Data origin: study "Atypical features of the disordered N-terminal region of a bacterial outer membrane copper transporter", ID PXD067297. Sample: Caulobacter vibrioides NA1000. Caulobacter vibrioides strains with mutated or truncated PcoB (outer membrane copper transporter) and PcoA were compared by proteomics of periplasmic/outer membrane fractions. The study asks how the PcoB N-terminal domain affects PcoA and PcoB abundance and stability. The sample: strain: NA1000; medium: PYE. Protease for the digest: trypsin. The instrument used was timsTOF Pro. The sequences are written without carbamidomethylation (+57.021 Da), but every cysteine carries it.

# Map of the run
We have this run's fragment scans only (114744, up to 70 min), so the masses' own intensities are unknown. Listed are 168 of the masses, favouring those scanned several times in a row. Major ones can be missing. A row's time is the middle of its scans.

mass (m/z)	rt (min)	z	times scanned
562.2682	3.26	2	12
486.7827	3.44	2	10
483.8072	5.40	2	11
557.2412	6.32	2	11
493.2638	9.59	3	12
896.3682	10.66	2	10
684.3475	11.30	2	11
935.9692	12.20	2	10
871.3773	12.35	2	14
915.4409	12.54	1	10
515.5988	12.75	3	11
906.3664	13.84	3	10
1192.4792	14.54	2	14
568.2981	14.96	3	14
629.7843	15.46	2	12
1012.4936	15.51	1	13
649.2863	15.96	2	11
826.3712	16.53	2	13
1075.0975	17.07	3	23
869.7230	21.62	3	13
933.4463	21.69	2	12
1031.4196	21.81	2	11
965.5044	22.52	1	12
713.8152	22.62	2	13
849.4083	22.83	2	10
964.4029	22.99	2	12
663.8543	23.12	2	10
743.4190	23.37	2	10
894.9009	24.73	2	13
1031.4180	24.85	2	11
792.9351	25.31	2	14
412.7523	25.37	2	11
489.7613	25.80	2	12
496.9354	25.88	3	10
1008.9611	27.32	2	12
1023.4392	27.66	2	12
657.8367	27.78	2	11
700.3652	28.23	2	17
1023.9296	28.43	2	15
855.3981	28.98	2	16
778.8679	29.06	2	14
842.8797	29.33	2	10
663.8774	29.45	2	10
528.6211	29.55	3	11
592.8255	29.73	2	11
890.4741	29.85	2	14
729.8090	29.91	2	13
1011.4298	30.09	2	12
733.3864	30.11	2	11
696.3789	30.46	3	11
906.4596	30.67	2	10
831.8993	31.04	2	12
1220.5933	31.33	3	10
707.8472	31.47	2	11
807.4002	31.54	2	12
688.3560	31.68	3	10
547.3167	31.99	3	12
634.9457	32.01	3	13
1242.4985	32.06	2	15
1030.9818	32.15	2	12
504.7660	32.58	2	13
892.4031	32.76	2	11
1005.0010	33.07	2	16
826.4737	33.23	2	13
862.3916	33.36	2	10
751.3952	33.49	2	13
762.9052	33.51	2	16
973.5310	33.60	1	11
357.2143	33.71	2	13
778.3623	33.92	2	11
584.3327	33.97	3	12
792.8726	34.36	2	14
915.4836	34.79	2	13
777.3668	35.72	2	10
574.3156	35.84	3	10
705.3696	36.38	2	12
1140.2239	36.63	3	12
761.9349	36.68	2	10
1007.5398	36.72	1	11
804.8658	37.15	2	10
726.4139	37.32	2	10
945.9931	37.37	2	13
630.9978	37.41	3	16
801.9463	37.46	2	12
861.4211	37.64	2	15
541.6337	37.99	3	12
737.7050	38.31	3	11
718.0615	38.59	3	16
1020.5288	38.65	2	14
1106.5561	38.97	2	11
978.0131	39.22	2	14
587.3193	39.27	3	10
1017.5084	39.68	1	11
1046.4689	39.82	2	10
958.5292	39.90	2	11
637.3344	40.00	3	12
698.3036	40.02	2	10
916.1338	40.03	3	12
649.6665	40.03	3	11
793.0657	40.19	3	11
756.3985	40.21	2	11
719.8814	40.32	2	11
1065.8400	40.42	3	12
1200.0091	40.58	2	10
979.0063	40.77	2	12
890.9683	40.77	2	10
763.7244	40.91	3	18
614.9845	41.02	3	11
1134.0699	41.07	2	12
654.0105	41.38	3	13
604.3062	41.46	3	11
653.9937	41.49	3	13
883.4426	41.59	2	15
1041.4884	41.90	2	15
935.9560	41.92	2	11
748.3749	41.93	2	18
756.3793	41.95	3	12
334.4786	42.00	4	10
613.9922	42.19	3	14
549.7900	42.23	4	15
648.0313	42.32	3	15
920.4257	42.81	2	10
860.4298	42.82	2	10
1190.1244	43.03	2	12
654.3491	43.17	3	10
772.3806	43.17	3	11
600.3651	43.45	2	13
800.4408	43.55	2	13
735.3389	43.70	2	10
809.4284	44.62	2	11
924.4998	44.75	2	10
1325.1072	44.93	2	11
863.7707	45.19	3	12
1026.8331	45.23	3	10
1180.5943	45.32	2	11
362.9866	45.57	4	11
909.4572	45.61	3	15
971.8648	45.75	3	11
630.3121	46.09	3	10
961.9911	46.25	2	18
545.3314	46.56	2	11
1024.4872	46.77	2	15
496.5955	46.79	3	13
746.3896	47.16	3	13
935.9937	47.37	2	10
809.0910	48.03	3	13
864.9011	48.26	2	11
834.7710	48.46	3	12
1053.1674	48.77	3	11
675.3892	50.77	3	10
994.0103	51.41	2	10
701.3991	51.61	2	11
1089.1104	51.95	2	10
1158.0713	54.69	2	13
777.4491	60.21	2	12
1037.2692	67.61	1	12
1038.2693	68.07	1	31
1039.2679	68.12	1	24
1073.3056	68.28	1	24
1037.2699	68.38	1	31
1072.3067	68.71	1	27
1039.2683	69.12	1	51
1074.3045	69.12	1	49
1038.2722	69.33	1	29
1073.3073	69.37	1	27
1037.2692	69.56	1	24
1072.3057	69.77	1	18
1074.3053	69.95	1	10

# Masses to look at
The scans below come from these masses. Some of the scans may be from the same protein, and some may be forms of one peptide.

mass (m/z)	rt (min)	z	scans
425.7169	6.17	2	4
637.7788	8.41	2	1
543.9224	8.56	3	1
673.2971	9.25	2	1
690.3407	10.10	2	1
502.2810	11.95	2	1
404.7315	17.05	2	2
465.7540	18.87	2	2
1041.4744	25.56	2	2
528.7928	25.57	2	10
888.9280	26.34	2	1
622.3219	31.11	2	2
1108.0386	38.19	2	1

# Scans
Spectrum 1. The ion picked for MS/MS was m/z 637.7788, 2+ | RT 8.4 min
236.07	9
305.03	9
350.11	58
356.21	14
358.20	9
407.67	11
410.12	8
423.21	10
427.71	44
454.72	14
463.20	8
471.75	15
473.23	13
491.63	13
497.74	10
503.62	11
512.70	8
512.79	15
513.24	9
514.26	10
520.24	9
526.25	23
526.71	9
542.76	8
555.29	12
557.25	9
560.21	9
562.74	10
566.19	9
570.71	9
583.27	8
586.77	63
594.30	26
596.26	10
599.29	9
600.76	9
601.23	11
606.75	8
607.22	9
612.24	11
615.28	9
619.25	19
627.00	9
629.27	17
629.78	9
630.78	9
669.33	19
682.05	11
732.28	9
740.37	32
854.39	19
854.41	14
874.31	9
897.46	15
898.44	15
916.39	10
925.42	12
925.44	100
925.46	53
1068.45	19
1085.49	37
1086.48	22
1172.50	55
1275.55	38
Top hit: RPTAENANACGN (prob. 0.99)
Protein: OstA-like protein (CCNA_03715, A0A0H3CDU2)
Peak assignments:
- y3, 350.11
- b8 2+, 427.71
- b9-NH3 2+, 454.72
- b5, 555.29
- b11-H2O 2+, 562.74
- parent-NH3 2+, 629.27
- b6, 669.33
- b7, 740.37
- b8, 854.41
- a9, 897.46
- b9, 925.44
- b10-NH3, 1068.45
- b10, 1085.49

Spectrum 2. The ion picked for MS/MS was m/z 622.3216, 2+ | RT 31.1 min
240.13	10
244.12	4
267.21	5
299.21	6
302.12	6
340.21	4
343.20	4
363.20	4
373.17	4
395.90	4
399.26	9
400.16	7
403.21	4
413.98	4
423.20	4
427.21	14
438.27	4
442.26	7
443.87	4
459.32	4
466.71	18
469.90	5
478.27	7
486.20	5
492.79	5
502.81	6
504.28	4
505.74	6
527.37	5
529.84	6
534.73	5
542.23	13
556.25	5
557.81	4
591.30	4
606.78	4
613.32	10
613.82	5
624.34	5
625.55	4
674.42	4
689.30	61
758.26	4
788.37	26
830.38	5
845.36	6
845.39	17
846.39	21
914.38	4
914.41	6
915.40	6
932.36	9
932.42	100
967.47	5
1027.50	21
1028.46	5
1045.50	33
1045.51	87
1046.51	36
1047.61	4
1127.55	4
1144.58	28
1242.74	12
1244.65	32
Top hit: VVLSGVFDHDR (prob. 0.99)
Protein: SURF1-like protein (CCNA_01847, A0A0H3CAG2)
Peak assignments:
- b4, 399.26
- FDH internal, 400.16
- y7 2+, 423.20
- y3, 427.21
- b5-H2O, 438.27
- y8 2+, 466.71
- y4, 542.23
- parent-H2O 2+, 613.32
- parent-NH3 2+, 613.82
- y5, 689.30
- y6, 788.37
- y7, 845.39
- y8-H2O, 914.41
- y8-NH3, 915.40
- y8, 932.42
- y9-H2O, 1027.50
- y9, 1045.51
- y9 isotope, 1046.51
- y10-NH3, 1127.55
- y10, 1144.58

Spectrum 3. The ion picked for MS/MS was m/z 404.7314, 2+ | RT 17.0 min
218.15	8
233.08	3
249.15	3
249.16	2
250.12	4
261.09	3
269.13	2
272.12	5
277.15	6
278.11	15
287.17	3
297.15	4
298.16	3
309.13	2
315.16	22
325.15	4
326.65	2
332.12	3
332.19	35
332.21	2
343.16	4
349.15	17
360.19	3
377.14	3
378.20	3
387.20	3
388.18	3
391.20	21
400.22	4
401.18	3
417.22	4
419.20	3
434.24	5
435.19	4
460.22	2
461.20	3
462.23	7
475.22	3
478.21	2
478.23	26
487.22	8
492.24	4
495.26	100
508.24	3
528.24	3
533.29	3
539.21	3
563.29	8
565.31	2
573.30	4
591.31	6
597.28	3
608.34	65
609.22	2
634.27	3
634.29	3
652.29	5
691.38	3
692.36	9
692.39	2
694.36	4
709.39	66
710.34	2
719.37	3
Top hit: VTIYNAK (prob. 0.99)
Protein: OstA-like protein (CCNA_03715, A0A0H3CDU2)
Peak assignments:
- y2, 218.15
- IY-CO internal, 249.16
- YN-CO internal, 250.12
- IY internal, 277.15
- YN internal, 278.11
- y3-NH3, 315.16
- y3, 332.19
- YNA internal, 349.15
- TIY-H2O internal, 360.19
- TIY internal, 378.20
- IYN internal, 391.20
- IYNA internal, 462.23
- y4-NH3, 478.23
- TIYN internal, 492.24
- y4, 495.26
- b5-H2O, 573.30
- b5, 591.31
- y5, 608.34
- y6-H2O, 691.38
- y6-NH3, 692.36
- y6, 709.39

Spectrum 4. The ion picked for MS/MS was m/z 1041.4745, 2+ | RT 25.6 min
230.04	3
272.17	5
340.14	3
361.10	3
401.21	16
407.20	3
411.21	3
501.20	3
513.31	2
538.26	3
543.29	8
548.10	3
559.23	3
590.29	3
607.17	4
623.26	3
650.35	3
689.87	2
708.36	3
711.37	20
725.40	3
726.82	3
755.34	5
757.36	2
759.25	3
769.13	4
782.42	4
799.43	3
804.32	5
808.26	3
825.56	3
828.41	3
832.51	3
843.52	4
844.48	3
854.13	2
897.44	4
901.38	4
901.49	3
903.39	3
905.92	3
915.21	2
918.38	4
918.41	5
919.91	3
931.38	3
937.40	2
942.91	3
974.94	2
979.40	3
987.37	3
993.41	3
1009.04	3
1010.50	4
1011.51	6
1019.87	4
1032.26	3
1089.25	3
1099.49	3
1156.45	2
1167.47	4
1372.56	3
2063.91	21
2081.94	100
Top hit: VFYQDDTQTSDAPAAAEPR (prob. 0.90)
Protein: OstA-like protein (CCNA_03715, A0A0H3CDU2)
Peak assignments:
- y2, 272.17
- y3, 401.21
- b4, 538.26
- y5, 543.29
- y7, 711.37
- y8, 782.42
- y9, 897.44
- y17 2+, 918.41
- b8-H2O, 979.40
- parent, 2081.94

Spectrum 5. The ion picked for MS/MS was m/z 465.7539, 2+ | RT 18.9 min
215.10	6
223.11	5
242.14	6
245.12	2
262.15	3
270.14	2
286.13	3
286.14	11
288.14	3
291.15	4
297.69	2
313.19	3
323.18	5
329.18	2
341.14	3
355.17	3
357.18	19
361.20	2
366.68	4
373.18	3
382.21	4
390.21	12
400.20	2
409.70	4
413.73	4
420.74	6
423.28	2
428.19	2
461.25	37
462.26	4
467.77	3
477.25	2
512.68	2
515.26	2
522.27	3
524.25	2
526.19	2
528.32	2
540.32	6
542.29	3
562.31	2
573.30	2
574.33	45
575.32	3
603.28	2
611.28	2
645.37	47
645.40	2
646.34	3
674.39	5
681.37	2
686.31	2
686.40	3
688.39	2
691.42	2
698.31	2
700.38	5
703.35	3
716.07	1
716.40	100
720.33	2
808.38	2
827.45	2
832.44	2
Top hit: DVAAIAQSR (prob. 0.99)
Protein: SURF1-like protein (CCNA_01847, A0A0H3CAG2)
Peak assignments:
- b2, 215.10
- y2-NH3, 245.12
- y2, 262.15
- b3, 286.14
- y6 2+, 323.18
- a4, 329.18
- b4, 357.18
- y3-NH3, 373.18
- y3, 390.21
- y4, 461.25
- y5, 574.33
- y6, 645.37
- y7, 716.40

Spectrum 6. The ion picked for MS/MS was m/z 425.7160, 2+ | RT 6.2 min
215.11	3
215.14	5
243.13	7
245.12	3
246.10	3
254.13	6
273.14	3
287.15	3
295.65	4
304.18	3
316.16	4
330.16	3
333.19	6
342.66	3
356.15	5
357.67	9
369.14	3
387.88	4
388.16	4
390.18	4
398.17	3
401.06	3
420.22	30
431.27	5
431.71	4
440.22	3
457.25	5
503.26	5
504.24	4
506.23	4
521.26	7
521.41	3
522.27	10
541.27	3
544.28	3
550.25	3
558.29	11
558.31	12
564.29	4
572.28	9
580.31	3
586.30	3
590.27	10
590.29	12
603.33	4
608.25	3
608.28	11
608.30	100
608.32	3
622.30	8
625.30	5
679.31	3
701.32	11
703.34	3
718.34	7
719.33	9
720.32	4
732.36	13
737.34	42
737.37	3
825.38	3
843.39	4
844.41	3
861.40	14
Top hit: LESTSTGR (prob. 0.99)
Protein: OstA-like protein (CCNA_03715, A0A0H3CDU2)
Peak assignments:
- y2-NH3, 215.11
- a2, 215.14
- b2, 243.13
- y6-H2O 2+, 295.65
- y3-NH3, 316.16
- b3, 330.16
- y3, 333.19
- y4, 420.22
- y5-H2O, 503.26
- y5-NH3, 504.24
- y5, 521.26
- y6-H2O, 590.29
- y6, 608.30
- y7-H2O, 719.33
- y7-NH3, 720.32
- y7, 737.34

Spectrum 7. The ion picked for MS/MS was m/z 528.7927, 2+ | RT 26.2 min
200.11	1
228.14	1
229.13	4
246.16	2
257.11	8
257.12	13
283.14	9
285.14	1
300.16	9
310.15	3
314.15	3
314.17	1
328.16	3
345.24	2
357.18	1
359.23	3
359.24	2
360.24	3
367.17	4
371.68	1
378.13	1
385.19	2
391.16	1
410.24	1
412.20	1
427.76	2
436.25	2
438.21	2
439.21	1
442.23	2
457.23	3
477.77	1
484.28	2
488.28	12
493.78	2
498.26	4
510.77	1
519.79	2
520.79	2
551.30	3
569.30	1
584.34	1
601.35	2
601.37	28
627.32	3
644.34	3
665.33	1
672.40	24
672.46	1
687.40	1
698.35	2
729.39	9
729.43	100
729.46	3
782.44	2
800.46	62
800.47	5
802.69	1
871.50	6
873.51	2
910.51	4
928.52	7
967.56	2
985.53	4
Top hit: AGGAAGALEIAR (prob. 0.99)
Protein: Diguanylate receptor protein dgrA (dgrA, A0A0H3C8I1)
Peak assignments:
- y2-H2O, 228.14
- y2-NH3, 229.13
- y2, 246.16
- b4, 257.12
- a5, 300.16
- b5-H2O, 310.15
- ALE internal, 314.17
- b5, 328.16
- y3, 359.24
- b6-H2O, 367.17
- b6, 385.19
- y9 2+, 436.25
- b7-H2O, 438.21
- y11-H2O 2+, 484.28
- y4, 488.28
- parent-H2O 2+, 519.79
- b8-H2O, 551.30
- b8, 569.30
- y5-NH3, 584.34
- y5, 601.37
- y6, 672.40
- b9, 698.35
- y7, 729.43
- y8-H2O, 782.44
- y8, 800.46
- y9, 871.50
- y10-H2O, 910.51
- y10, 928.52
- y11, 985.53

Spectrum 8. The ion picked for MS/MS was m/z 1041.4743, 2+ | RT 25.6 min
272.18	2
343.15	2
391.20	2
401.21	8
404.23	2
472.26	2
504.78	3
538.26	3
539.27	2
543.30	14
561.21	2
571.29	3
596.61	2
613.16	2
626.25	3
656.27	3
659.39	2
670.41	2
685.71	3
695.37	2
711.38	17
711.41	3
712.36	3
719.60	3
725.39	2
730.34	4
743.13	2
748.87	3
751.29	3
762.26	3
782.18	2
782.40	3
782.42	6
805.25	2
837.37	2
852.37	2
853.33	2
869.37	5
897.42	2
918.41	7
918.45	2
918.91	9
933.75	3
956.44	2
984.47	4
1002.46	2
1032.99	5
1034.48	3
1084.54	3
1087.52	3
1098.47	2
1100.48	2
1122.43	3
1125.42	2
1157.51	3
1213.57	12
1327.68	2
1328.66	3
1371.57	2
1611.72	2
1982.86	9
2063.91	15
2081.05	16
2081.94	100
Same precursor as scan 4 and at about the same time. Recurring here: scan 4's b4, y2, y3, y5, y7, y8 and y17 2+.
Top hit: VFYQDDTQTSDAPAAAEPR (prob. 0.99)
Protein: OstA-like protein (CCNA_03715, A0A0H3CDU2)
Peak assignments:
- y2, 272.18
- y3, 401.21
- y4, 472.26
- b4, 538.26
- y5, 543.30
- y7, 711.38
- b6-NH3, 751.29
- y8, 782.42
- b7, 869.37
- y17 2+, 918.41
- y17 2+ isotope, 918.91
- y10, 984.47
- b9, 1098.47
- y12, 1213.57
- b12, 1371.57
- y18, 1982.86
- parent, 2081.94

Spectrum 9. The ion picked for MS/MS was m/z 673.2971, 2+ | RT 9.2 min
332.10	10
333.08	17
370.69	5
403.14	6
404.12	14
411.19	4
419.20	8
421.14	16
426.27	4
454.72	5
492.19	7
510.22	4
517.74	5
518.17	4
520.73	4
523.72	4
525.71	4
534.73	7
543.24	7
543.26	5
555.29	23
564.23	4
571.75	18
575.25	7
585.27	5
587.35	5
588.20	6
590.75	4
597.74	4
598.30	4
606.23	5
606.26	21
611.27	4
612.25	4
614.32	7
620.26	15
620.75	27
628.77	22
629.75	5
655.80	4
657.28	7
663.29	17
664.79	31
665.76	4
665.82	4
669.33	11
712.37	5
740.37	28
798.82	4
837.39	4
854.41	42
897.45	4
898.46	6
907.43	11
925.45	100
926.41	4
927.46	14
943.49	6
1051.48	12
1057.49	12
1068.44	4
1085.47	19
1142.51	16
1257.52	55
Compared with scan 1, this peptide measures about 71.04 Da heavier. Recurring here: that scan's b5, b6, b7, b8, b9 and b10. Shifted by that mass: scan 1's y3 to 421.14 (y4 here).
Top hit: RPTAENANACGNA (prob. 0.99)
Protein: OstA-like protein (CCNA_03715, A0A0H3CDU2)
Peak assignments:
- CGN internal, 332.10
- b7 2+, 370.69
- y4-NH3, 404.12
- b8-NH3 2+, 419.20
- y4, 421.14
- b9-NH3 2+, 454.72
- y5, 492.19
- b10-NH3 2+, 534.73
- b10 2+, 543.24
- b5, 555.29
- b11 2+, 571.75
- y6, 606.23
- b12-NH3 2+, 620.26
- b12 2+, 628.77
- parent-NH3 2+, 664.79
- b6, 669.33
- a7, 712.37
- b7, 740.37
- b8-NH3, 837.39
- b8, 854.41
- a9, 897.45
- b9-H2O, 907.43
- b9, 925.45
- a10, 1057.49
- b10-NH3, 1068.44
- b10, 1085.47
- b11, 1142.51

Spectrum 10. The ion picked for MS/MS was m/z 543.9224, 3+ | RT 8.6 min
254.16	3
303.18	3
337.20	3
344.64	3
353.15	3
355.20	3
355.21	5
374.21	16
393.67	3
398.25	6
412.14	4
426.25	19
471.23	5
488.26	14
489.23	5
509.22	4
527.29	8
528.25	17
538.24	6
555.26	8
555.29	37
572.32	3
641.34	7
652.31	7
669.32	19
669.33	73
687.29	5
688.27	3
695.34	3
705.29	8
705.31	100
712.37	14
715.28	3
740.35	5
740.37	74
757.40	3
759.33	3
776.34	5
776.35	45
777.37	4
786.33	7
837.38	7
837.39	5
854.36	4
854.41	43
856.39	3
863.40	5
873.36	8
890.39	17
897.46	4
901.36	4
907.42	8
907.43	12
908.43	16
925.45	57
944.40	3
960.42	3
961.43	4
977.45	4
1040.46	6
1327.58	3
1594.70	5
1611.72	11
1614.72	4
Compared with scan 9, this peptide measures about 284.17 Da heavier. Shared peaks include that scan's b5, b6, b7, b8 and b9. Shifted by that mass: scan 9's y4 to 705.31 (y6 here), y5 to 776.35 (y7 here), y6 to 890.39 (y8 here).
Top hit: RPTAENANACGNAQR (prob. 0.99)
Protein: OstA-like protein (CCNA_03715, A0A0H3CDU2)
Peak assignments:
- b2, 254.16
- y2, 303.18
- b3-H2O, 337.20
- y6-NH3 2+, 344.64
- b3, 355.21
- y3, 374.21
- a4, 398.25
- b4, 426.25
- y4-NH3, 471.23
- y4, 488.26
- y5-NH3, 528.25
- y10 2+, 538.24
- b5, 555.29
- a6, 641.34
- b6-NH3, 652.31
- b6, 669.33
- y6, 705.31
- a7, 712.37
- b7, 740.37
- y7-NH3, 759.33
- y7, 776.35
- b8-NH3, 837.38
- b8, 854.41
- y8-NH3, 873.36
- y8, 890.39
- a9, 897.46
- b9-H2O, 907.43
- b9-NH3, 908.43
- b9, 925.45
- y9-NH3, 944.40
- y9, 961.43
- b13, 1327.58

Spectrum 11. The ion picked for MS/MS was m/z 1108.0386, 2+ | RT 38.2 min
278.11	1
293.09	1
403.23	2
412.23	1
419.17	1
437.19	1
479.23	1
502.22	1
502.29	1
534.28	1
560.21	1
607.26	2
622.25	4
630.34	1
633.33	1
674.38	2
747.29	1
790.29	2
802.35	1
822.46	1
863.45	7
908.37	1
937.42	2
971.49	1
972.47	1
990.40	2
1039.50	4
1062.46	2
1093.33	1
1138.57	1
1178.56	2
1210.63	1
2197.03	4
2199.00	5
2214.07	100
Top hit: WSYLGIQCGTSVPASSATTTK (prob. 0.60); alternatively none of these (prob. 0.40)
Protein: Lipoprotein (CCNA_03313, A0A0H3CC11), if the peptide is right
Peak assignments:
- b3-H2O, 419.17
- b3, 437.19
- y9, 863.45
- y19 2+, 971.49
Looks chimeric with: TYNNEANTVAVSDYATVDLR (2+, m/z 1108.53): b5 622.25, y6 674.38, b8 908.37, y9 1039.50, y10 1138.57

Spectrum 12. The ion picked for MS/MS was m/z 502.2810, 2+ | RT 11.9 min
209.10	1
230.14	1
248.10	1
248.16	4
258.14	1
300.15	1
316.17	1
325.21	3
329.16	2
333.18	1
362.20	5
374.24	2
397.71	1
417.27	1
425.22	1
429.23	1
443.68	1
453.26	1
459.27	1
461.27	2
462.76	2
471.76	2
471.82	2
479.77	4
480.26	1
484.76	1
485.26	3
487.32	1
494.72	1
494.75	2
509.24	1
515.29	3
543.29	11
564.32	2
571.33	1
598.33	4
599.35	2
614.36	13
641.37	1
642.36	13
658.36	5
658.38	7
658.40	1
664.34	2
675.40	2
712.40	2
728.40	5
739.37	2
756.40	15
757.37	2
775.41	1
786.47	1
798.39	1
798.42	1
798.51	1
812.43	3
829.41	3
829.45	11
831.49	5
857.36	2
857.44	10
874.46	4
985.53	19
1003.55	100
Top hit: GDRLTVNTK (prob. 0.99)
Protein: OstA-like protein (CCNA_03715, A0A0H3CDU2)
Peak assignments:
- y2, 248.16
- b3, 329.16
- y3, 362.20
- b4-NH3, 425.22
- b8 2+, 429.23
- y4, 461.27
- a5, 515.29
- b5, 543.29
- a6, 614.36
- b6, 642.36
- y6-NH3, 658.38
- y6, 675.40
- b7-NH3, 739.37
- b7, 756.40
- a8, 829.45
- b8, 857.44
- parent, 1003.55

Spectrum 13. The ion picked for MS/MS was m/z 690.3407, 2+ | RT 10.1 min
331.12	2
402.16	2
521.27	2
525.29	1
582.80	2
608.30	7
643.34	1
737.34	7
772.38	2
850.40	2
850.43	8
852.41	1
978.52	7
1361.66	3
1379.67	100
Against scan 6, this peptide measures about 529.25 Da heavier. Recurring here: that scan's y5, y6 and y7. Moved by the same mass: scan 6's b2 to 772.38 (b7 here).
Top hit: TNDAKLESTSTGR (prob. 0.99)
Protein: OstA-like protein (CCNA_03715, A0A0H3CDU2)
Peak assignments:
- b3, 331.12
- b4, 402.16
- y5, 521.27
- y11 2+, 582.80
- y6, 608.30
- b6, 643.34
- y7, 737.34
- b7, 772.38
- y8, 850.43
- y9, 978.52
- parent, 1379.67

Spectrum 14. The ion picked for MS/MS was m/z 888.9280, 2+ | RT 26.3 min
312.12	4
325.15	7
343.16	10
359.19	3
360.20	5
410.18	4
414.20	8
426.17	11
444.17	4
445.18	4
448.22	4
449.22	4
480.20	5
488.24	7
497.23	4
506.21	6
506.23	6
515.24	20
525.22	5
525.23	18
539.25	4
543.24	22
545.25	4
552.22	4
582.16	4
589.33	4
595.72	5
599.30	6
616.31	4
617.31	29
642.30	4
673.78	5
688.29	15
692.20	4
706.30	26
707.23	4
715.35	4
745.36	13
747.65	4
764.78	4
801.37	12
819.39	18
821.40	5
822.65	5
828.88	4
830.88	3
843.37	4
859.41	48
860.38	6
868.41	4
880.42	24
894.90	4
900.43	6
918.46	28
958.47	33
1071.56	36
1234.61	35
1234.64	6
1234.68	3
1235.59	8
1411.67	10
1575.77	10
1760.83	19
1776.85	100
Top hit: EAEGGVYLVNEQQNAR (prob. 0.99)
Protein: OstA-like protein (CCNA_03715, A0A0H3CDU2)
Peak assignments:
- b3-H2O, 312.12
- VNE-H2O internal, 325.15
- VNE internal, 343.16
- y3, 360.20
- b5-H2O, 426.17
- b5, 444.17
- a6, 515.24
- b6-H2O, 525.23
- b6, 543.24
- y5-NH3, 599.30
- y5, 616.31
- b7-H2O, 688.29
- b7, 706.30
- y6, 745.36
- b8-H2O, 801.37
- b8, 819.39
- y7, 859.41
- parent-NH3 2+, 880.42
- b9-H2O, 900.43
- b9, 918.46
- y8, 958.47
- y9, 1071.56
- y10, 1234.61
- parent, 1776.85

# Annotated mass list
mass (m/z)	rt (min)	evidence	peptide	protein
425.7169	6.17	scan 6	LESTSTGR	OstA-like protein (A0A0H3CDU2)
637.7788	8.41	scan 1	RPTAENANACGN	OstA-like protein (A0A0H3CDU2)
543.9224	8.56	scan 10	RPTAENANACGNAQR	OstA-like protein (A0A0H3CDU2)
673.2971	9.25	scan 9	RPTAENANACGNA	OstA-like protein (A0A0H3CDU2)
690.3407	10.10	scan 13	TNDAKLESTSTGR	OstA-like protein (A0A0H3CDU2)
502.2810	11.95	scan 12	GDRLTVNTK	OstA-like protein (A0A0H3CDU2)
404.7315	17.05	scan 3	VTIYNAK	OstA-like protein (A0A0H3CDU2)
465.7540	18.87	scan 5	DVAAIAQSR	SURF1-like protein (A0A0H3CAG2)
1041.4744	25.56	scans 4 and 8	VFYQDDTQTSDAPAAAEPR	OstA-like protein (A0A0H3CDU2)
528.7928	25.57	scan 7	AGGAAGALEIAR	dgrA
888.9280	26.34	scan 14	EAEGGVYLVNEQQNAR	OstA-like protein (A0A0H3CDU2)
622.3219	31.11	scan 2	VVLSGVFDHDR	SURF1-like protein (A0A0H3CAG2)
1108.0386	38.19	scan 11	WSYLGIQCGTSVPASSATTTK (uncertain)	Lipoprotein (A0A0H3CC11), if the peptide is right

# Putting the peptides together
- Scans 1, 3, 4, 6, 8, 9, 10, 12, 13 and 14: 9 peptides of OstA-like protein (CCNA_03715, A0A0H3CDU2). These scans cover residues 70-91, 93-108, 138-159 and 168-186 of its 186 residues.
- Scans 2 and 5: 2 peptides of SURF1-like protein (CCNA_01847, A0A0H3CAG2). These scans cover residues 74-84 and 168-176 of its 245 residues.